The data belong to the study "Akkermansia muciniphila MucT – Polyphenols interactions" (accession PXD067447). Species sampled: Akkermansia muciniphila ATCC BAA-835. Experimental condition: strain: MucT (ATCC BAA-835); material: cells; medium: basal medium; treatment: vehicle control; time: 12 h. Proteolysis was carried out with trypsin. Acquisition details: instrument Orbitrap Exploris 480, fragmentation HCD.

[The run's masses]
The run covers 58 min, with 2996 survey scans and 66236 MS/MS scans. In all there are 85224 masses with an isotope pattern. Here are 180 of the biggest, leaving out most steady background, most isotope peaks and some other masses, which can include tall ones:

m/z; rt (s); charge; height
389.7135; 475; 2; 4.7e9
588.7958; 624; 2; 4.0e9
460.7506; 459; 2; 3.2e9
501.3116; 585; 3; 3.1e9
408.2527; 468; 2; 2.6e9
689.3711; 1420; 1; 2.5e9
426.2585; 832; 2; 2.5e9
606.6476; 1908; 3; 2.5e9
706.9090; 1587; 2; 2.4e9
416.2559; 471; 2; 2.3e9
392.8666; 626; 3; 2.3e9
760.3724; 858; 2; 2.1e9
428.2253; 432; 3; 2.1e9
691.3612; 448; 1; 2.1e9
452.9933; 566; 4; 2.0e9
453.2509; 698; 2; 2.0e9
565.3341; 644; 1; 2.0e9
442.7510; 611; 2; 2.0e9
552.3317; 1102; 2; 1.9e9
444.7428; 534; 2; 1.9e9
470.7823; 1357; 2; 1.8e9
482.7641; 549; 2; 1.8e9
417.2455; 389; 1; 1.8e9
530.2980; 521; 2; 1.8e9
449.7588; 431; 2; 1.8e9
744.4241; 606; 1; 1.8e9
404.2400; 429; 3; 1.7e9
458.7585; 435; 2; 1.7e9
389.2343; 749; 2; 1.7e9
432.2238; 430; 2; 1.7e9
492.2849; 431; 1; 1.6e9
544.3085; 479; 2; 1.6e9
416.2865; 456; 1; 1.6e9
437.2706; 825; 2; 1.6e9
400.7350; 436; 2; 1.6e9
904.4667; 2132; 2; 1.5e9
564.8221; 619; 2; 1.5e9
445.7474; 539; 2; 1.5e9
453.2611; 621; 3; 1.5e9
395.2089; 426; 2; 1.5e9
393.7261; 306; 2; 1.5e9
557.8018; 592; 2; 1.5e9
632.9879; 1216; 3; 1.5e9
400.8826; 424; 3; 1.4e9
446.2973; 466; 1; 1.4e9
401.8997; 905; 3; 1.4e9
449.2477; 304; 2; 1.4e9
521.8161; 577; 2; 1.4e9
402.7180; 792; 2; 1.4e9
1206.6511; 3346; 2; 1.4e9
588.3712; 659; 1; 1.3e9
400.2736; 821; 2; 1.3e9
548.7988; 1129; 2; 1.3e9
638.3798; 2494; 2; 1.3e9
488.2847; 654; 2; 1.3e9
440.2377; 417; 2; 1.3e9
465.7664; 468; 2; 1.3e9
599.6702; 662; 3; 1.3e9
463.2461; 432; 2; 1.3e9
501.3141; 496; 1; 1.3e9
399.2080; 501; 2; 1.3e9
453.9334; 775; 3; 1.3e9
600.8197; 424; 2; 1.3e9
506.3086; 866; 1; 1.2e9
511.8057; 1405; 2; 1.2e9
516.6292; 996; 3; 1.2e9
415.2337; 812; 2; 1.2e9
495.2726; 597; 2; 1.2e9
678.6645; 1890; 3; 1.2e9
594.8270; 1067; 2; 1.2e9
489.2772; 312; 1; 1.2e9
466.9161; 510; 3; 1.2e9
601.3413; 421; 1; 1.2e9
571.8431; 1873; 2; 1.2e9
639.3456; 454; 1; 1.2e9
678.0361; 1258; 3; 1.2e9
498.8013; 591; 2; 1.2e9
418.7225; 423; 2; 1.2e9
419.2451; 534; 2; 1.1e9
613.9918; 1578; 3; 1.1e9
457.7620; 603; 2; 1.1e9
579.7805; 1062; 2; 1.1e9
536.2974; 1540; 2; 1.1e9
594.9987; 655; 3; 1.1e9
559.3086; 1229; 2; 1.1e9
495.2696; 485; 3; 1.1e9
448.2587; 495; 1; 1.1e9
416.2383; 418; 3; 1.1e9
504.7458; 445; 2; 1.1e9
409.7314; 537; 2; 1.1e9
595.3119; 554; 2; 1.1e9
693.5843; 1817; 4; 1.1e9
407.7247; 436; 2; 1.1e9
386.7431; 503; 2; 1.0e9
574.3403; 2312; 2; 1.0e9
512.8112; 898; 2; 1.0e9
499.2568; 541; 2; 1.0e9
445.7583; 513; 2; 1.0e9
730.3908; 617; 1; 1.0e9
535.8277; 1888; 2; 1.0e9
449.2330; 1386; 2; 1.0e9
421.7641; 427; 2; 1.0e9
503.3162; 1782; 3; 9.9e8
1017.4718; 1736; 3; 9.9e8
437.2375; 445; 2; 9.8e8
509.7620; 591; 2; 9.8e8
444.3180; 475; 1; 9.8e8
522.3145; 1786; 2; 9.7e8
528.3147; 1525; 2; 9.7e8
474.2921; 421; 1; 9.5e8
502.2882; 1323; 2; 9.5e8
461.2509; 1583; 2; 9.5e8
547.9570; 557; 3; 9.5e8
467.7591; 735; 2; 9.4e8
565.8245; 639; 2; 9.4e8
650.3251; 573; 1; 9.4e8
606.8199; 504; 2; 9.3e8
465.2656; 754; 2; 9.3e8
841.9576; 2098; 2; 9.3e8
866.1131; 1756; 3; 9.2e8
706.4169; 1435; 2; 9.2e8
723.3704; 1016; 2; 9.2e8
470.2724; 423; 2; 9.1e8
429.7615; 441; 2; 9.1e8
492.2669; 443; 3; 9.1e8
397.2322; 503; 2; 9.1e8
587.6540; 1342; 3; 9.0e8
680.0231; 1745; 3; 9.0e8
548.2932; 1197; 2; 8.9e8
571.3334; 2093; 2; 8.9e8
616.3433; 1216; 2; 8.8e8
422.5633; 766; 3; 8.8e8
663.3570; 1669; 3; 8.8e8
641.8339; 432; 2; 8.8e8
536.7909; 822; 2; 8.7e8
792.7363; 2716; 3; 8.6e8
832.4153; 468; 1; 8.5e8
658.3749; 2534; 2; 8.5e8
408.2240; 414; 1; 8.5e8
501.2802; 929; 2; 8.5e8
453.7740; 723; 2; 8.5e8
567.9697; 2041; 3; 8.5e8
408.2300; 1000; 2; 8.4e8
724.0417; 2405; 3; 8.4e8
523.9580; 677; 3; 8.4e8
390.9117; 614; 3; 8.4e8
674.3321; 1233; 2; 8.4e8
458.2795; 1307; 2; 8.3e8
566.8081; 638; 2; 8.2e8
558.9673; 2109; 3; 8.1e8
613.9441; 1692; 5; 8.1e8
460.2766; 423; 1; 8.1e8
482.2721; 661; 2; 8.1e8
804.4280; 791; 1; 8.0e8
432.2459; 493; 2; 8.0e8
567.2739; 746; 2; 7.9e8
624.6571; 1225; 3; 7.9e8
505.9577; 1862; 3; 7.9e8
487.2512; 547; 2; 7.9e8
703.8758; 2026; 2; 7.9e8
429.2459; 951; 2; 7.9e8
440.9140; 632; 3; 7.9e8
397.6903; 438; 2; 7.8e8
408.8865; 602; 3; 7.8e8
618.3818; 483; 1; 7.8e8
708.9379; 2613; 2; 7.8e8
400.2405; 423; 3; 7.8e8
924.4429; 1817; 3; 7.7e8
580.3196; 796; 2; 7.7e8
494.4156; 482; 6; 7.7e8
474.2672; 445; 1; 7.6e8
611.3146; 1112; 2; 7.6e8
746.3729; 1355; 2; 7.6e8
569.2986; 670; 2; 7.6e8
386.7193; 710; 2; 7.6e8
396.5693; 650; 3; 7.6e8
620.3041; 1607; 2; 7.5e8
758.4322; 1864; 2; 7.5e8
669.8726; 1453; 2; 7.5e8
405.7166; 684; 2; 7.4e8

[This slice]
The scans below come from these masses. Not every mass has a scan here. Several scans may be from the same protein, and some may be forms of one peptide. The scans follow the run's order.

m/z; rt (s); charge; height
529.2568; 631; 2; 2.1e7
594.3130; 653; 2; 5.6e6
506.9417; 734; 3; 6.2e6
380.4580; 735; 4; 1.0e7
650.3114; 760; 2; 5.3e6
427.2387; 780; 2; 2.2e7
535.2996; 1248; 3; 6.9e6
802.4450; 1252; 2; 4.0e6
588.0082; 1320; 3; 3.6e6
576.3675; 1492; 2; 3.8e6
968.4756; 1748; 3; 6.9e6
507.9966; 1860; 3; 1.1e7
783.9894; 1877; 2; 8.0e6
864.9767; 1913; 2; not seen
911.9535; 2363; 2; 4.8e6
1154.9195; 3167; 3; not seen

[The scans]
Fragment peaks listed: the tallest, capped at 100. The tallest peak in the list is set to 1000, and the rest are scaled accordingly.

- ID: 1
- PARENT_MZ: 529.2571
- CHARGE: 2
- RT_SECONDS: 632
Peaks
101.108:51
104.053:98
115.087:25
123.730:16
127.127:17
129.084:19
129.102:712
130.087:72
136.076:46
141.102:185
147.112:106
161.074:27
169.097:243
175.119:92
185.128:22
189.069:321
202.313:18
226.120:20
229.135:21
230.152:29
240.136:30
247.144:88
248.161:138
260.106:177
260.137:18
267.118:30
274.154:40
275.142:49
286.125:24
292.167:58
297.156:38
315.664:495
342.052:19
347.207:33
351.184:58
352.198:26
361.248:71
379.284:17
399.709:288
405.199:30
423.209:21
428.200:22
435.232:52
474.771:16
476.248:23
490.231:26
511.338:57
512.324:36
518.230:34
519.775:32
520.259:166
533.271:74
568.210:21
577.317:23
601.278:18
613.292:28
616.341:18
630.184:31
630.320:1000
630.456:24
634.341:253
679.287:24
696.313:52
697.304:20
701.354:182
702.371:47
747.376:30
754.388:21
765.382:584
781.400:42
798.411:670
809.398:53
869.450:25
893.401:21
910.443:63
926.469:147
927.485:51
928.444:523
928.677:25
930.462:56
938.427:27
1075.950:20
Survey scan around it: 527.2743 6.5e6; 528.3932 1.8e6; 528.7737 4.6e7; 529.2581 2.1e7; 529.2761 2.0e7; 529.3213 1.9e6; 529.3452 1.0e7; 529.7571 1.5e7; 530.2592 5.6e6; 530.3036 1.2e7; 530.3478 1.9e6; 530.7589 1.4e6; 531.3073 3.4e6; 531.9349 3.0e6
Peak identities: 175.119 y1 +R | 347.207 y3 +AT | 476.248 y4 +E | 533.271 y5 +G | 630.320 y6 +P | 315.664 y6²⁺ | 701.354 y7 +A | 351.184 y7²⁺ | 798.411 y8 +P | 399.709 y8²⁺ | 869.450 y9 +A | 435.232 y9²⁺ | 926.469 y10 +G | 189.069 b2 +MG | 260.106 b3 +A | 428.200 b5 +PA | 613.292 y6-NH3 | 161.074 a2 | 520.259 prec-H2O²⁺ | 141.102 int. AP-CO | 169.097 int. AP | 226.120 int. GAP | 240.136 int. APA | 297.156 int. GAPA | 104.053 immonium M
Best candidate: MGAPAPGEATR [confident]
Probably co-isolated: KYMGSELTK/2 at m/z 528.77, with 147.112 y1 | 248.161 y2 | 292.167 b2 | 361.248 y3 | 423.209 b3 | 577.317 y5 | 634.341 y6 | 765.382 y7 | 928.444 y8

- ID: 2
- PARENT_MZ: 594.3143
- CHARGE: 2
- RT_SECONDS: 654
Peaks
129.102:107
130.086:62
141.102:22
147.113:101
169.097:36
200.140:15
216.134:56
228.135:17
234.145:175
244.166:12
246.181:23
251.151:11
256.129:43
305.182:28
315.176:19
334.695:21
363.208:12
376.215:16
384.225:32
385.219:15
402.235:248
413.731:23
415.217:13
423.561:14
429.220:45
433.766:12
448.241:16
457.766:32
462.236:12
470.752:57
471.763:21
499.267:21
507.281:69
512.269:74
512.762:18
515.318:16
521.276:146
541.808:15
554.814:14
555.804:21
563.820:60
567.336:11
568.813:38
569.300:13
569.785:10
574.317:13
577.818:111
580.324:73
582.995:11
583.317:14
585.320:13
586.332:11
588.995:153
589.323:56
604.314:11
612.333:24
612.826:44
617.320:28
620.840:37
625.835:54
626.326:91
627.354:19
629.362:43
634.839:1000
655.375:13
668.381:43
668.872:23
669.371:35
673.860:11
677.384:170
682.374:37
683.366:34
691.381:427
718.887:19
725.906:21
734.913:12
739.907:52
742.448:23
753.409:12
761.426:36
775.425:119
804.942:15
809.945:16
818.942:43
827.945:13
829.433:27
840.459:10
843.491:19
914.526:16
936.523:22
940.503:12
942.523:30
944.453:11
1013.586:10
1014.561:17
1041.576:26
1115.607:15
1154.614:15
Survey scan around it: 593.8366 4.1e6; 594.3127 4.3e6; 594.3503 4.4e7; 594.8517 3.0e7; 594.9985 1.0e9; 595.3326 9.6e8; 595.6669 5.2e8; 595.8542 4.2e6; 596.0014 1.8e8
Peak identities: 147.113 y1 +K | 244.166 y2 +P | 251.151 y5²⁺ +GIS | 655.375 y7 +GP | 385.219 y8²⁺ +N | 429.220 b8²⁺ | 944.453 b9 +S | 129.102 y1-H2O | 130.086 y1-NH3 | 376.215 y8-H2O²⁺ | 512.269 y10-NH3²⁺
Best candidate: FRDNGPGISPK [probable]

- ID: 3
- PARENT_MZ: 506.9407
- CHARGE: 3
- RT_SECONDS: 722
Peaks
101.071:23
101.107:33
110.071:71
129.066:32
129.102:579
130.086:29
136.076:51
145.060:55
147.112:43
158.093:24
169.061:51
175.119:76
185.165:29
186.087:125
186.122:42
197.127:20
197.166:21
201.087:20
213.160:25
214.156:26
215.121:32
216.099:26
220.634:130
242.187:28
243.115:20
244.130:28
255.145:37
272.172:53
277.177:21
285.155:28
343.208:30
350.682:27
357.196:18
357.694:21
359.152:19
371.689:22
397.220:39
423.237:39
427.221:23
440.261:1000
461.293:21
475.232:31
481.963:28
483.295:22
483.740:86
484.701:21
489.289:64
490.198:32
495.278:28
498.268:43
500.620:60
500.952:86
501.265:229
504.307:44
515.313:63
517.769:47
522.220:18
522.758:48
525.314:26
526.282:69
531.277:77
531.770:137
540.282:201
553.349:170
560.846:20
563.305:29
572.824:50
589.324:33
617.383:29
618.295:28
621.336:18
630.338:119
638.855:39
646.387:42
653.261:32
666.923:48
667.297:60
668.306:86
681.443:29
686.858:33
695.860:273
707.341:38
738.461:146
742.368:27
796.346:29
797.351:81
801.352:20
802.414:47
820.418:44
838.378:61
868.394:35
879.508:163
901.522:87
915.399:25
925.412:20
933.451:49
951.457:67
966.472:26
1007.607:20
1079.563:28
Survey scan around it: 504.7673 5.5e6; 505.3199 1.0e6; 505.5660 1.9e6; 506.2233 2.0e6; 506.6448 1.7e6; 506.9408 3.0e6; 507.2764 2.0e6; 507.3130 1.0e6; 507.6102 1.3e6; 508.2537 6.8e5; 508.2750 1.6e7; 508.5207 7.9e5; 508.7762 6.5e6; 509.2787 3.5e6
Peak identities: 175.119 y1 +R | 272.172 y2 +P | 343.208 y3 +A | 440.261 y4 +P | 220.634 y4²⁺ | 553.349 y5 +L | 277.177 y5²⁺ | 681.443 y6 +K | 738.461 y7 +G | 901.522 y8 +Y | 515.313 y9²⁺ +K | 572.824 y10²⁺ +D | 630.338 y11²⁺ +D | 695.860 y12²⁺ +M | 490.198 b4 | 618.295 b5 +K | 838.378 b7 +YG | 966.472 b8 +K | 483.740 b8²⁺ | 1079.563 b9 +L | 540.282 b9²⁺ | 158.093 y1-NH3 | 255.145 y2-NH3 | 423.237 y4-NH3 | 621.336 y11-H2O²⁺ | 686.858 y12-H2O²⁺ | 243.115 b2-NH3 | 531.277 b9-H2O²⁺ | 531.770 b9-NH3²⁺ | 101.107 a1 | 501.265 prec-NH3³⁺ | 186.122 int. GK | 242.187 int. KL | 244.130 int. DK | 522.220 int. DDKY | 136.076 immonium Y
Best candidate: KMDDKYGKLPAPR [confident]

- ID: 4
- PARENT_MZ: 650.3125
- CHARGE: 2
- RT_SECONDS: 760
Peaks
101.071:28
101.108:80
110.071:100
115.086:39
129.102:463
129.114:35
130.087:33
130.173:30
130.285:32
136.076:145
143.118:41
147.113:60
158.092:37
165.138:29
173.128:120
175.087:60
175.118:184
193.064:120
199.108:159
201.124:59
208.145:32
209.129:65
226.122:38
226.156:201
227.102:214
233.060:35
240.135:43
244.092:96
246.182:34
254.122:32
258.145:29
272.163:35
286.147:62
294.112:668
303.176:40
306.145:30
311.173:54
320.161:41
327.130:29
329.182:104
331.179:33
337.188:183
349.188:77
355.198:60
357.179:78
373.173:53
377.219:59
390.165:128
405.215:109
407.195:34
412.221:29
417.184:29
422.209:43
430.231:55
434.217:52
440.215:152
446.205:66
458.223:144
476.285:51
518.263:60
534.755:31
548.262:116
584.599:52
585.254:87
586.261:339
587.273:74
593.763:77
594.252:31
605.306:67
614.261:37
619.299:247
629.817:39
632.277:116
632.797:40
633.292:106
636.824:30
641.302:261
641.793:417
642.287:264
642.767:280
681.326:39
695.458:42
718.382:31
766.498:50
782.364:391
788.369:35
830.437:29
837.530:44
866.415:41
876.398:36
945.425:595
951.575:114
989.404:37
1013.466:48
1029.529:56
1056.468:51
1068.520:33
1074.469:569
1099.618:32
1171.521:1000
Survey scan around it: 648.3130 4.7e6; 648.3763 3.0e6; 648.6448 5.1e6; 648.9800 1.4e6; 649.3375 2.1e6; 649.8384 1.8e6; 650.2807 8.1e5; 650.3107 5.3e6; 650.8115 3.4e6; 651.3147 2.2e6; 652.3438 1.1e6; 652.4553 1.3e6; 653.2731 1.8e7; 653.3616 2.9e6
Peak identities: 175.118 y1 +R | 303.176 y2 +Q | 434.217 y3 +M | 548.262 y4 +N | 619.299 y5 +A | 782.364 y6 +Y | 945.425 y7 +Y | 1074.469 y8 +E | 1171.521 y9 +P | 586.261 y9²⁺ | 226.156 b2 +KP | 355.198 b3 +E | 518.263 b4 +Y | 681.326 b5 +Y | 158.092 y1-NH3 | 286.147 y2-NH3 | 1056.468 y8-H2O | 208.145 b2-H2O | 209.129 b2-NH3 | 337.188 b3-H2O | 101.108 a1 | 641.302 prec-H2O²⁺ | 641.793 prec-NH3²⁺ | 199.108 int. PE-CO | 227.102 int. PE | 390.165 int. PEY | 101.071 immonium Q | 129.114 immonium R | 136.076 immonium Y
Best candidate: KPEYYANMQR [confident]

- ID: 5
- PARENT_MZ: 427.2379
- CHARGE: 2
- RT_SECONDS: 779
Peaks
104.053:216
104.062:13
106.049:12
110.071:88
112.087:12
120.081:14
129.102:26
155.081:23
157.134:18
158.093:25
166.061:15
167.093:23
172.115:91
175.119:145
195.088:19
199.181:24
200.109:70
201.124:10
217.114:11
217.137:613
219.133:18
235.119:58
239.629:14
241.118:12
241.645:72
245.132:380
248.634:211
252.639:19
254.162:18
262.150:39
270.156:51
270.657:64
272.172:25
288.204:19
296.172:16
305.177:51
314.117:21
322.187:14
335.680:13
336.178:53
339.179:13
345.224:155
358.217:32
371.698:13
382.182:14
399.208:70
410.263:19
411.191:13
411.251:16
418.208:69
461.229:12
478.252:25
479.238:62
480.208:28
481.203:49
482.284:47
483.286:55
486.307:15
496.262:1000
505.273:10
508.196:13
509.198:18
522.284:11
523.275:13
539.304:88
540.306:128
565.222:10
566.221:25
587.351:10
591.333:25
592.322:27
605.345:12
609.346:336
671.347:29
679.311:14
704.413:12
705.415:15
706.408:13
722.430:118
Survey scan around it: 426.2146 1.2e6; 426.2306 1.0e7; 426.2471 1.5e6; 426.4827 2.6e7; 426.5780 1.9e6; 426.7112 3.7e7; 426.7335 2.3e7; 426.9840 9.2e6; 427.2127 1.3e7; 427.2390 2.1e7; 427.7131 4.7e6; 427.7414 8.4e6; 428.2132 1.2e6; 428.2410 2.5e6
Peak identities: 175.119 y1 +R | 262.150 y2 +S | 399.208 y3 +H | 496.262 y4 +P | 248.634 y4²⁺ | 609.346 y5 +L | 305.177 y5²⁺ | 722.430 y6 +L | 245.132 b2 +ML | 358.217 b3 +L | 592.322 b5 +PH | 158.093 y1-NH3 | 382.182 y3-NH3 | 478.252 y4-H2O | 479.238 y4-NH3 | 239.629 y4-H2O²⁺ | 591.333 y5-H2O | 296.172 y5-H2O²⁺ | 704.413 y6-H2O | 217.137 a2 | 235.119 int. PH | 104.053 immonium M | 110.071 immonium H | 112.087 immonium R-NH3
Best candidate: MLLPHSR [confident]

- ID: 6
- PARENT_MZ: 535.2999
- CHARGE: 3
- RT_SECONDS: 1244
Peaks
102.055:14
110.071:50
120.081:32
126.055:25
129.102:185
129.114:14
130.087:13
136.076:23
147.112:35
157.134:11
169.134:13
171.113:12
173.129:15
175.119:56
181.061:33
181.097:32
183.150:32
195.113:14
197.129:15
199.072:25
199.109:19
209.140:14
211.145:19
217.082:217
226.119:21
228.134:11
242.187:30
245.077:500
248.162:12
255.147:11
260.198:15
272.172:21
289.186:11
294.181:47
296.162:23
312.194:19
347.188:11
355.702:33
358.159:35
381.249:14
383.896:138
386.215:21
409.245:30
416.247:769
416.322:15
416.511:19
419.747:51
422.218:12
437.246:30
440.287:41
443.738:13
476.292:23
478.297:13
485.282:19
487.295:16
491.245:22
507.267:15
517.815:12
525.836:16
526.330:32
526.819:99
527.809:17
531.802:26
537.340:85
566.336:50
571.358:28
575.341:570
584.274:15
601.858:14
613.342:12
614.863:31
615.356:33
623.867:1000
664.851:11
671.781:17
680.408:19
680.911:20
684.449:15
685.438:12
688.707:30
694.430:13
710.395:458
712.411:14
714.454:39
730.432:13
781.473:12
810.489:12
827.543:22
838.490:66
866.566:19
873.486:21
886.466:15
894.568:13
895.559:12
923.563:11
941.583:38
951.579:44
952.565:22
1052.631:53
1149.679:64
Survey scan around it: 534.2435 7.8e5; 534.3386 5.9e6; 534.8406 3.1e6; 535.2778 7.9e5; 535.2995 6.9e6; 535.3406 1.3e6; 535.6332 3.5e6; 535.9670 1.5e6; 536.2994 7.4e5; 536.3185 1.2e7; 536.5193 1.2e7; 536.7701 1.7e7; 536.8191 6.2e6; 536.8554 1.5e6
Peak identities: 175.119 y1 +R | 272.172 y2 +P | 386.215 y3 +N | 485.282 y4 +V | 613.342 y5 +Q | 710.395 y6 +P | 355.702 y6²⁺ | 838.490 y7 +K | 419.747 y7²⁺ | 951.579 y8 +L | 476.292 y8²⁺ | 1052.631 y9 +T | 526.819 y9²⁺ | 1149.679 y10 +P | 575.341 y10²⁺ | 623.867 y11²⁺ +P | 416.247 y11³⁺ | 680.408 y12²⁺ +L | 245.077 b2 +DE | 358.159 b3 +L | 255.147 y2-NH3 | 347.188 y6-NH3²⁺ | 517.815 y9-H2O²⁺ | 566.336 y10-H2O²⁺ | 614.863 y11-H2O²⁺ | 615.356 y11-NH3²⁺ | 217.082 a2 | 171.113 int. PT-CO | 181.097 int. PT-H2O | 183.150 int. LP-CO | 195.113 int. PP | 199.109 int. PT | 211.145 int. LP | 226.119 int. PQ | 228.134 int. QV | 242.187 int. LK | 294.181 int. PTL-H2O | 296.162 int. PPT | 312.194 int. PTL | 409.245 int. LPPT | 440.287 int. PTLK | 537.340 int. PPTLK | 102.055 immonium E | 129.114 immonium R | 680.911 y12²⁺ M+1
Best candidate: DELPPTLKPQVNPR [confident]

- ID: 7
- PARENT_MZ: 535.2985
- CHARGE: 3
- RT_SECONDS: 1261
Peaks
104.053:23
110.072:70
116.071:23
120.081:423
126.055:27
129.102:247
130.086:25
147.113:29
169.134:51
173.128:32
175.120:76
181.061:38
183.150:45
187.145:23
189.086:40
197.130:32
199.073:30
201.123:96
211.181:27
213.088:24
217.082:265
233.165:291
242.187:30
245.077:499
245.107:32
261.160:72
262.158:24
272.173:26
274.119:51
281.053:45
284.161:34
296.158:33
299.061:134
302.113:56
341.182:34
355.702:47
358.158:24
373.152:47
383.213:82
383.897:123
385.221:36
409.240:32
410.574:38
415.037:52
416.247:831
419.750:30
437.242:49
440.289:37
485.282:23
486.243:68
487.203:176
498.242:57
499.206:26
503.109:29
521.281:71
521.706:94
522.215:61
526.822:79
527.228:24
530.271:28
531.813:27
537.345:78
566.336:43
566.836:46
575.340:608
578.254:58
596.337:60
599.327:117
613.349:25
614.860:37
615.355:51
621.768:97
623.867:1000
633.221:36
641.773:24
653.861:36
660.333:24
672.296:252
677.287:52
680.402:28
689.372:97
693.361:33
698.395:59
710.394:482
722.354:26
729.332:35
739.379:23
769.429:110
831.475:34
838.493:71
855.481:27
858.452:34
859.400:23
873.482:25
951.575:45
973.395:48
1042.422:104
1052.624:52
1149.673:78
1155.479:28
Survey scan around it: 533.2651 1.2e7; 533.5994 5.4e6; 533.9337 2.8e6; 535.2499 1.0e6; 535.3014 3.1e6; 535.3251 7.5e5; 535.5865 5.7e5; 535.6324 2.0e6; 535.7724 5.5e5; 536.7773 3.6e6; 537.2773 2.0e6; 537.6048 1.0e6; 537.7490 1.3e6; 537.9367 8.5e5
The same precursor as scan 6 and at about the same time. Recurring here: that scan's y8, y9, y9²⁺, y10, y10²⁺, y11²⁺, y11³⁺ and y12²⁺.
Peak identities: 175.120 y1 +R | 272.173 y2 +P | 485.282 y4 +VN | 613.349 y5 +Q | 710.394 y6 +P | 355.702 y6²⁺ | 838.493 y7 +K | 419.750 y7²⁺ | 951.575 y8 +L | 1052.624 y9 +T | 526.822 y9²⁺ | 1149.673 y10 +P | 575.340 y10²⁺ | 623.867 y11²⁺ +P | 416.247 y11³⁺ | 680.402 y12²⁺ +L | 245.077 b2 +DE | 358.158 b3 +L | 693.361 y6-NH3 | 566.336 y10-H2O²⁺ | 566.836 y10-NH3²⁺ | 614.860 y11-H2O²⁺ | 615.355 y11-NH3²⁺ | 217.082 a2 | 296.158 int. PPT | 437.242 int. ELPP | 440.289 int. PTLK
Best candidate: DELPPTLKPQVNPR [confident]

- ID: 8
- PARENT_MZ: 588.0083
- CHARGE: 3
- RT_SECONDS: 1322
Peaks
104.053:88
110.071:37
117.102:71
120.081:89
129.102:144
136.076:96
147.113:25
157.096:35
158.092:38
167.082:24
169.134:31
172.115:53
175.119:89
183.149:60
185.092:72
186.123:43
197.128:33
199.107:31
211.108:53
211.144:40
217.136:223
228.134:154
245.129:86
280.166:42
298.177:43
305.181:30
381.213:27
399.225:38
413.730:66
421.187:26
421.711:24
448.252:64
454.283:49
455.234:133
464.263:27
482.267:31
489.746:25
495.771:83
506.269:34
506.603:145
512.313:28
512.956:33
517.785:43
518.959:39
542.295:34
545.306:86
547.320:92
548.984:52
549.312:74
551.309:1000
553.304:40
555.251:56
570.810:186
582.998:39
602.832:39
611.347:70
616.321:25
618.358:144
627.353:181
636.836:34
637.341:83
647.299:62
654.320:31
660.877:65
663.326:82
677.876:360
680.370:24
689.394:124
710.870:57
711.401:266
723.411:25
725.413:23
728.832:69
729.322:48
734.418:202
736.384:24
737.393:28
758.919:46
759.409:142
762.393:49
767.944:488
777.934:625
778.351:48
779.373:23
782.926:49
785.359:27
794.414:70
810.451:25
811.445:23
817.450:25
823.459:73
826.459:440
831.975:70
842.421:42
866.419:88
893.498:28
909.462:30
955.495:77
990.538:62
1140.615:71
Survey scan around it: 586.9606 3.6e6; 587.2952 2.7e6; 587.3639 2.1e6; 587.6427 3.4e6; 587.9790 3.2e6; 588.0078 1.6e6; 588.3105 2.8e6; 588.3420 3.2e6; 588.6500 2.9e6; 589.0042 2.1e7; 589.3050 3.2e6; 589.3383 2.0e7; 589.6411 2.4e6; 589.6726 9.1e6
Peak identities: 175.119 y1 +R | 454.283 y7²⁺ | 547.320 y9²⁺ +AD | 611.347 y10²⁺ +Q | 660.877 y11²⁺ +V | 711.401 y12²⁺ +T | 767.944 y13²⁺ +L | 831.975 y14²⁺ +Q | 228.134 b2 +VQ | 158.092 y1-NH3 | 602.832 y10-NH3²⁺ | 823.459 y14-NH3²⁺ | 211.108 b2-NH3 | 723.411 b7-NH3 | 464.263 int. HNIV | 110.071 immonium H
Best candidate: VQLTVQADRHNIVIR [confident]
Probably co-isolated: IPSLTLGKEHAAVSVSR/3 at m/z 589.00, with 211.144 b2 | 298.177 b3 | 448.252 y4 | 618.358 y6 | 689.394 y7 | 955.495 y9 | 1140.615 y11

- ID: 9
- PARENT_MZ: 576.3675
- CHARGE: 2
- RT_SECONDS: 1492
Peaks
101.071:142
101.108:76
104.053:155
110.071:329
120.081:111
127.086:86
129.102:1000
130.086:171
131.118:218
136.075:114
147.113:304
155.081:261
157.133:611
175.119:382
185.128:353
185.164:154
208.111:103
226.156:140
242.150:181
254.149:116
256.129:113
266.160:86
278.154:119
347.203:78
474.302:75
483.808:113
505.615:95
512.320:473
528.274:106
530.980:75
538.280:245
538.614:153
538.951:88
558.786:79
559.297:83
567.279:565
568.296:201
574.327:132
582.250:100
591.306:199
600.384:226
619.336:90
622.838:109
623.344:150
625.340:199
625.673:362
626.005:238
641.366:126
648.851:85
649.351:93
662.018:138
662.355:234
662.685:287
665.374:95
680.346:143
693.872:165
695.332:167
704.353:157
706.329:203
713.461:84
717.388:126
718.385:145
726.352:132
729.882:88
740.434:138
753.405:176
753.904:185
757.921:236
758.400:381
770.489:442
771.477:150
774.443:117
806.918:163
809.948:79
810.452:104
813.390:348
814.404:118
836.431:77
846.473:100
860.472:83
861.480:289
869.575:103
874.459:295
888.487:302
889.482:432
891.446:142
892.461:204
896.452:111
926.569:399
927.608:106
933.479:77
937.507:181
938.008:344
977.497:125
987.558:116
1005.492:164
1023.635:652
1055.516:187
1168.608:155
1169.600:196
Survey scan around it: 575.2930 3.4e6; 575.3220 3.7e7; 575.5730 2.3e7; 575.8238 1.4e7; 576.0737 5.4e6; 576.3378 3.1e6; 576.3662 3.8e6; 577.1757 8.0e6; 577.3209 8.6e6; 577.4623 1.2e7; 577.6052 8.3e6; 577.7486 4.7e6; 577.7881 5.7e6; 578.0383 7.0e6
Peak identities: 175.119 y1 +R | 600.384 y6 | 713.461 y7 +L | 770.489 y8 +G | 1023.635 y11 +PGV | 512.320 y11²⁺ | 226.156 b2 +KP | 101.108 a1
Best candidate: KPGVGLGLALAR [probable]
Probably co-isolated: VLKGQDVVNSIVRGDK/3 at m/z 576.33, with 147.113 y1 | 574.327 y5 | 641.366 b6 | 740.434 b7 | 774.443 y7 | 888.487 y8 | 987.558 y9

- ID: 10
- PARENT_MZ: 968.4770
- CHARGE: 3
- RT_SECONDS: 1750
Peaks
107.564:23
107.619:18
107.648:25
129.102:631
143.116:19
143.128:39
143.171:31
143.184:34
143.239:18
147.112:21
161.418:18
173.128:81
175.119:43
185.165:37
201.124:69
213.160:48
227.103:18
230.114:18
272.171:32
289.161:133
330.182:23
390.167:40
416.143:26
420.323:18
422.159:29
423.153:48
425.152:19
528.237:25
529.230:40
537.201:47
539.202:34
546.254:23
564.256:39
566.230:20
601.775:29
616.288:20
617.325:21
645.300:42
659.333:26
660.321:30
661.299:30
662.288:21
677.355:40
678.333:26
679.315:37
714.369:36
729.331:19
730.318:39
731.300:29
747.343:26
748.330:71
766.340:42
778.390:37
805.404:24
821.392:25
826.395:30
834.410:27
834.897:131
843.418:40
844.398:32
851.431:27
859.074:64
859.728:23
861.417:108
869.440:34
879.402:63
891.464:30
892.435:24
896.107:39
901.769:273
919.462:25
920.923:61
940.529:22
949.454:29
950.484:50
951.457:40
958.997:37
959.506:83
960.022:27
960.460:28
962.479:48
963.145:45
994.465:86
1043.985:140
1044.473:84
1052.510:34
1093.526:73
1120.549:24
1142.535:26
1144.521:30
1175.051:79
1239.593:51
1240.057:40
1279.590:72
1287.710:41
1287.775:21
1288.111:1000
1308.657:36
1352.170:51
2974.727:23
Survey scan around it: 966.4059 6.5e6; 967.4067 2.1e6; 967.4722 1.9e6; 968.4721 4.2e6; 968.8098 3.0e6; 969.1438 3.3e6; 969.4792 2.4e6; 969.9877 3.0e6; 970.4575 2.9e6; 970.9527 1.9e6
Peak identities: 175.119 y1 +R | 289.161 y2 +N | 645.300 y6 | 834.897 y15²⁺ | 920.923 y17²⁺ +GD | 994.465 y18²⁺ +F | 1043.985 y19²⁺ +V | 1093.526 y20²⁺ +V | 1175.051 y21²⁺ +Y | 1239.593 y22²⁺ +E | 1288.111 y23²⁺ +P | 859.074 y23³⁺ | 1352.170 y24²⁺ +K | 901.769 y24³⁺ | 201.124 b2 +TV | 529.230 y10-NH3²⁺ | 826.395 y15-NH3²⁺ | 1279.590 y23-NH3²⁺ | 173.128 a2 | 962.479 prec-H2O³⁺ | 390.167 int. PEY
Best candidate: TVKPEYVVFGDSITHRWGGEPSGDNR [probable]

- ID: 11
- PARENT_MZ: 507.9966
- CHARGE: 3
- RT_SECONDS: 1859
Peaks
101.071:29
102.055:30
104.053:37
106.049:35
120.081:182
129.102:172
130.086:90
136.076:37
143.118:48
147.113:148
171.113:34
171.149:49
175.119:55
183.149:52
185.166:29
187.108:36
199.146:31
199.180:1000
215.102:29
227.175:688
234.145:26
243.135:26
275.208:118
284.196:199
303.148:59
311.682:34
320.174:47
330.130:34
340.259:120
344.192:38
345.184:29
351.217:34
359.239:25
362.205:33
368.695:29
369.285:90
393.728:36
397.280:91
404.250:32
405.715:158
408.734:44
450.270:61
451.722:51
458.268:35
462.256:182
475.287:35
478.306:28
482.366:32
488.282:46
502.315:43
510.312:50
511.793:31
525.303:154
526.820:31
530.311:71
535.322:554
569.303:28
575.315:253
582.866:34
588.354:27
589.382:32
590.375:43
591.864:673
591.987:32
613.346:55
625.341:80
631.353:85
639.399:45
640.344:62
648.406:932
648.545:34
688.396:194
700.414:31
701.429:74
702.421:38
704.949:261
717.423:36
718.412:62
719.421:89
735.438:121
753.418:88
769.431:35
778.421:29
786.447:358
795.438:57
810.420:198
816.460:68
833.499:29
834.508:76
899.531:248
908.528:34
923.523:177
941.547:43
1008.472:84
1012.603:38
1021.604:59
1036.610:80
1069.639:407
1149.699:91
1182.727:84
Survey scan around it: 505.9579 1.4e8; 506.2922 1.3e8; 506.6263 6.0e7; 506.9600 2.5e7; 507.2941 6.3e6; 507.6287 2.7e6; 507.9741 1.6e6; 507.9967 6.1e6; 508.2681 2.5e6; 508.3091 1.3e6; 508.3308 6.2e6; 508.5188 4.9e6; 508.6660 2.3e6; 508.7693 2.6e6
Peak identities: 147.113 y1 +K | 275.208 y2 +K | 404.250 y3 +E | 786.447 y6 +PRE | 393.728 y6²⁺ | 899.531 y7 +L | 450.270 y7²⁺ | 1069.639 y9 +GI | 535.322 y9²⁺ | 1182.727 y10 +L | 591.864 y10²⁺ | 648.406 y11²⁺ +L | 704.949 y12²⁺ +L | 227.175 b2 +IL | 340.259 b3 +L | 129.102 y1-H2O | 130.086 y1-NH3 | 639.399 y11-H2O²⁺ | 199.180 a2 | 502.315 prec-NH3³⁺ | 143.118 int. LG-CO | 171.113 int. LG | 284.196 int. LLG | 397.280 int. LLLG | 640.344 int. PREEK | 102.055 immonium E
Best candidate: ILLLGILPREEKK [confident]
Probably co-isolated: YRPLTFDDVLGQDHVVR/4 at m/z 508.27, with 175.119 y1 | 320.174 b2 | 510.312 y4 | 530.311 b4 | 625.341 y5 | 631.353 b5 | 778.421 b6 | 810.420 y7 | 1008.472 b8

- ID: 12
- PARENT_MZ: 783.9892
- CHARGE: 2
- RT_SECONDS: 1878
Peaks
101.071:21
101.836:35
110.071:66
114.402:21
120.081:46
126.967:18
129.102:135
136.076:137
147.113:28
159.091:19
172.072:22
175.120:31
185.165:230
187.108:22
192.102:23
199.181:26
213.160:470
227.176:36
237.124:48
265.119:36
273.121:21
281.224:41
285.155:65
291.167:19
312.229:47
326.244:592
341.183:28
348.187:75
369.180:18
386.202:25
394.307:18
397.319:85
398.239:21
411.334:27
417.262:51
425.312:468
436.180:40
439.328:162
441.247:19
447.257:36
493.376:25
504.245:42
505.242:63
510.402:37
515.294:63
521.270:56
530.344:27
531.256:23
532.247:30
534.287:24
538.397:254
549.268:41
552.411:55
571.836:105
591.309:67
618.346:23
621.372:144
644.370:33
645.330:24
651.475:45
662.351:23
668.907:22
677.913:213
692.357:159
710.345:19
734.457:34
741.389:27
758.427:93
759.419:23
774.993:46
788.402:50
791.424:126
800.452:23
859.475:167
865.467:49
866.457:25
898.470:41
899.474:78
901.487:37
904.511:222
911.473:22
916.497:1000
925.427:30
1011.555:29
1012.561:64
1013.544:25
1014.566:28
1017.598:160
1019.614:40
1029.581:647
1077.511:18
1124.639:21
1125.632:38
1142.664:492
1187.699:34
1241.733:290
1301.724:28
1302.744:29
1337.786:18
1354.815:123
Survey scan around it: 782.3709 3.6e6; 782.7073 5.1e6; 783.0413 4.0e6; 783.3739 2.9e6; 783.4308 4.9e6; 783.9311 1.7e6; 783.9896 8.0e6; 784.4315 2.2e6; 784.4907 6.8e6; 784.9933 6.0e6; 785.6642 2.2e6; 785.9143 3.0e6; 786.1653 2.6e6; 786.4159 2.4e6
Peak identities: 147.113 y1 +K | 530.344 y5 | 758.427 y7 +NN | 859.475 y8 +T | 916.497 y9 +G | 1029.581 y10 +L | 515.294 y10²⁺ | 1142.664 y11 +L | 571.836 y11²⁺ | 1241.733 y12 +V | 621.372 y12²⁺ | 1354.815 y13 +I | 677.913 y13²⁺ | 734.457 y14²⁺ +I | 213.160 b2 +VI | 326.244 b3 +I | 425.312 b4 +V | 538.397 b5 +L | 651.475 b6 +L | 129.102 y1-H2O | 899.474 y9-NH3 | 1012.561 y10-NH3 | 1125.632 y11-NH3 | 1337.786 y13-NH3 | 668.907 y13-H2O²⁺ | 185.165 a2 | 397.319 a4 | 510.402 a5 | 199.181 int. II-CO | 227.176 int. II | 273.121 int. GTN | 285.155 int. NLG | 386.202 int. LGTN | 439.328 int. IIVL
Best candidate: VIIVLLGTNNLGGRK [confident]
Probably co-isolated: YTNGLILVTGSVGSGK/2 at m/z 783.43, with 265.119 b2 | 291.167 y3 | 348.187 y4 | 436.180 b4 | 447.257 y5 | 534.287 y6 | 549.268 b5 | 591.309 y7 | 662.351 b6 | 692.357 y8 | 791.424 y9 | 904.511 y10 | 1017.598 y11 | 1187.699 y13

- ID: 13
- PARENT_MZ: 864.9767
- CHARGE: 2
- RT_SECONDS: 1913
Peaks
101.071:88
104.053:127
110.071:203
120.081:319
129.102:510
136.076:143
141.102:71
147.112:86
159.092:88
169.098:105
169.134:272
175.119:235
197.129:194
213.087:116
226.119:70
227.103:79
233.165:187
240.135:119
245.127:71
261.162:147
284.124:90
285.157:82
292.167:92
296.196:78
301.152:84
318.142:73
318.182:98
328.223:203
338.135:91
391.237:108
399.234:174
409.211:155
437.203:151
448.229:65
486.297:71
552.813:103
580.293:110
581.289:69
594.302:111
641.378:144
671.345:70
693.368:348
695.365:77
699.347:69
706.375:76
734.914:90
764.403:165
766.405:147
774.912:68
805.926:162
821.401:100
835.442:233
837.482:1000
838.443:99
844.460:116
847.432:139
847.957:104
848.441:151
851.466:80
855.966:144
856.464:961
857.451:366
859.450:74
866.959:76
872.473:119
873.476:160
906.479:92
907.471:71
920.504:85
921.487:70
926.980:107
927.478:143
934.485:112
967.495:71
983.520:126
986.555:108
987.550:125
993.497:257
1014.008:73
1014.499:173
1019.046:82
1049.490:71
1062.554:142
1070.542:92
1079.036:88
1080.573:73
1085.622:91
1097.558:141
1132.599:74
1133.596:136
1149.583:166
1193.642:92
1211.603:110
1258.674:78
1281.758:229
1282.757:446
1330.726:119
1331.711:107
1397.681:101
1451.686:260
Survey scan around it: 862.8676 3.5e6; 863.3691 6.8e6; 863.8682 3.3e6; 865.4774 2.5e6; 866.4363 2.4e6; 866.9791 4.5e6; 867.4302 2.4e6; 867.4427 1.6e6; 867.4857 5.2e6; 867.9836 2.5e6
Peak identities: 175.119 y1 +R | 838.443 y7 | 967.495 y8 +E | 1080.573 y9 +I | 1193.642 y10 +L | 1330.726 y11 +H | 399.234 b3 +RLE | 552.813 b9²⁺ | 245.127 y2-NH3 | 706.375 y6-H2O | 821.401 y7-NH3 | 1062.554 y9-H2O | 987.550 b8-H2O | 855.966 prec-H2O²⁺ | 856.464 prec-NH3²⁺ | 110.071 immonium H | 136.076 immonium Y
Best candidate: RLEHLIENVLSYSR [confident]

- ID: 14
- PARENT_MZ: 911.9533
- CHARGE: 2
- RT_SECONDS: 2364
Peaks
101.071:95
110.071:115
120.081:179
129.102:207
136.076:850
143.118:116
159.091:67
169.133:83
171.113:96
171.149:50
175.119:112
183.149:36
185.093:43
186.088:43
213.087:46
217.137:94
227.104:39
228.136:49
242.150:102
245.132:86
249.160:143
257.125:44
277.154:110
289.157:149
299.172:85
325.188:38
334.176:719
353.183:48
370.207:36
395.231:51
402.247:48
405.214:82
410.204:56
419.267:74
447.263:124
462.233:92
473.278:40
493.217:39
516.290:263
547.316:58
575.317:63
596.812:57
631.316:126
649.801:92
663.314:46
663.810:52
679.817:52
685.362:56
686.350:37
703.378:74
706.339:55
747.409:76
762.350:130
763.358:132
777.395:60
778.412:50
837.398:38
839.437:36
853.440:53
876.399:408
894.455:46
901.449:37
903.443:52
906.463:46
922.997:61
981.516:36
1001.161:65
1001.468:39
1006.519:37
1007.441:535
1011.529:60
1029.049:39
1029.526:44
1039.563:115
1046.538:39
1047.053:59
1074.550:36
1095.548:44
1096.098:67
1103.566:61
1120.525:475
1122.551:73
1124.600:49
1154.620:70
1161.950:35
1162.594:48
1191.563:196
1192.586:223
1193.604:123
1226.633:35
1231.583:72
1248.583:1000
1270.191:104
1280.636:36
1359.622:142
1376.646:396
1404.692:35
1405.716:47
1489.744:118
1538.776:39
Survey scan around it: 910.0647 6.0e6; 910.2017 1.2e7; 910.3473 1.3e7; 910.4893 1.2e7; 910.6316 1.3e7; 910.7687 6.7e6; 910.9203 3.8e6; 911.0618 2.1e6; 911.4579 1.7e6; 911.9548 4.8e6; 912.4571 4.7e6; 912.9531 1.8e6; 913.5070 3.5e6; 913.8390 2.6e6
Peak identities: 175.119 y1 +R | 402.247 y3 +LN | 516.290 y4 +N | 631.316 y5 +D | 762.350 y6 +M | 876.399 y7 +N | 1007.441 y8 +M | 1120.525 y9 +L | 1191.563 y10 +A | 1248.583 y11 +G | 1376.646 y12 +Q | 171.113 b2 +GI | 334.176 b3 +Y | 447.263 b4 +L | 575.317 b5 +Q | 703.378 b7 +GA | 1192.586 b11 | 1359.622 y12-NH3 | 679.817 y12-H2O²⁺ | 685.362 b7-H2O | 686.350 b7-NH3 | 143.118 a2 | 419.267 a4 | 903.443 prec-NH3²⁺ | 186.088 int. QG | 217.137 int. LM-CO | 228.136 int. NL | 242.150 int. LQ | 245.132 int. LM | 249.160 int. IY-CO | 257.125 int. QGA | 277.154 int. IY | 299.172 int. LQG | 370.207 int. LQGA | 405.214 int. YLQ | 462.233 int. YLQG | 101.071 immonium Q | 136.076 immonium Y
Best candidate: GIYLQGALMNMDNLNR [confident]

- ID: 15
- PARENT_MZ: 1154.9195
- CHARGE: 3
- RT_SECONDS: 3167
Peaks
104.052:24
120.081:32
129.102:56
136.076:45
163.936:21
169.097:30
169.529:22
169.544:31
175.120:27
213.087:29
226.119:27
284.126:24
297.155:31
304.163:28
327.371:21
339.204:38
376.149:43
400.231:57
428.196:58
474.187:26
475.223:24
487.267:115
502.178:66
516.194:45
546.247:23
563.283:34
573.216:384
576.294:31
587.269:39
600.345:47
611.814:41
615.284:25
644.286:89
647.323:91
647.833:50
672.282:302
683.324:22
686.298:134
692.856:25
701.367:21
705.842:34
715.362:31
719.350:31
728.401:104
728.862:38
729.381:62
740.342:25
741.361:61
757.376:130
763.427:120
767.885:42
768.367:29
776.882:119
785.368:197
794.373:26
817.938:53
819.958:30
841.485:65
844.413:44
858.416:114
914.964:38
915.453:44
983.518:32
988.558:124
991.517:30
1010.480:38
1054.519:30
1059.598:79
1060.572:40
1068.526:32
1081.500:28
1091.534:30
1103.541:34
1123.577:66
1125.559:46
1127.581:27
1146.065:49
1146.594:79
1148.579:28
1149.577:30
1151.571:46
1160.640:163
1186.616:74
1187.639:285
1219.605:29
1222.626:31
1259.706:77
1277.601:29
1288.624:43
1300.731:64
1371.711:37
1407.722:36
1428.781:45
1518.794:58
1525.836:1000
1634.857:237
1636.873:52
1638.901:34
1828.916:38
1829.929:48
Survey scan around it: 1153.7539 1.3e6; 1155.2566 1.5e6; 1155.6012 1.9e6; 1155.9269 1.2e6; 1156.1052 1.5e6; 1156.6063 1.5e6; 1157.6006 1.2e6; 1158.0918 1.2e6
Peak identities: 175.120 y1 +R | 400.231 y4 +PAG | 487.267 y5 +S | 600.345 y6 +I | 728.401 y7 +Q | 841.485 y8 +I | 988.558 y9 +F | 1059.598 y10 +A | 1160.640 y11 +T | 1259.706 y12 +V | 1634.857 y15 +PDY | 817.938 y15²⁺ | 991.517 y18²⁺ +AYL | 428.196 b5 | 705.842 b15²⁺ | 741.361 b16²⁺ +A | 776.882 b17²⁺ +A | 858.416 b18²⁺ +Y | 1828.916 b19 +L | 914.964 b19²⁺ | 767.885 b17-H2O²⁺ | 768.367 b17-NH3²⁺ | 226.119 int. GAP | 284.126 int. PGE | 297.155 int. GAPA | 376.149 int. PDY | 475.223 int. PDYV | 104.052 immonium M | 120.081 immonium F | 136.076 immonium Y | 1829.929 b19 M+1
Best candidate: MGAPAPGEATRGSNLAAYLPDYVTAFIQISPAGR [probable]

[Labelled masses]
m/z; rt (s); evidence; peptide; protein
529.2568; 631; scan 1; MGAPAPGEATR; histidine kinase (B2UMI9)
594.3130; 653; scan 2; FRDNGPGISPK; histidine kinase (B2UMI9)
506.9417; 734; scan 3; KMDDKYGKLPAPR; Lipolytic protein G-D-S-L family (B2ULH8)
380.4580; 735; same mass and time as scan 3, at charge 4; KMDDKYGKLPAPR; Lipolytic protein G-D-S-L family (B2ULH8)
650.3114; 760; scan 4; KPEYYANMQR; histidine kinase (B2UMI9)
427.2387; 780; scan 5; MLLPHSR; histidine kinase (B2UMI9)
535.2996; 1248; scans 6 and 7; DELPPTLKPQVNPR; Lipolytic protein G-D-S-L family (B2ULH8)
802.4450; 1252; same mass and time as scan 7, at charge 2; DELPPTLKPQVNPR; Lipolytic protein G-D-S-L family (B2ULH8)
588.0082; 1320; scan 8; VQLTVQADRHNIVIR; histidine kinase (B2UMI9)
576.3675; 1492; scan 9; KPGVGLGLALAR; histidine kinase (B2UMI9)
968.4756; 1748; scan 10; TVKPEYVVFGDSITHRWGGEPSGDNR; Lipolytic protein G-D-S-L family (B2ULH8)
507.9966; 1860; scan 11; ILLLGILPREEKK; Lipolytic protein G-D-S-L family (B2ULH8)
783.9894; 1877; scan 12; VIIVLLGTNNLGGRK; Lipolytic protein G-D-S-L family (B2ULH8)
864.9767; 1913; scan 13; RLEHLIENVLSYSR; histidine kinase (B2UMI9)
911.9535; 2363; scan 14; GIYLQGALMNMDNLNR; histidine kinase (B2UMI9)
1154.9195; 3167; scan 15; MGAPAPGEATRGSNLAAYLPDYVTAFIQISPAGR; histidine kinase (B2UMI9)

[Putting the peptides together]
- Scans 1, 2, 4, 5, 8, 9, 13, 14 and 15: 9 peptides of histidine kinase (Amuc_1727, B2UMI9). These scans cover residues 88-121, 213-228, 236-242, 355-364, 368-381, 460-485 and 505-516 of its 545 residues.
- Scans 3, 6, 7, 10, 11 and 12: 5 peptides of Lipolytic protein G-D-S-L family (Amuc_1544, B2ULH8). These scans cover residues 26-39, 57-82, 129-143, 169-181 and 248-260 of its 260 residues.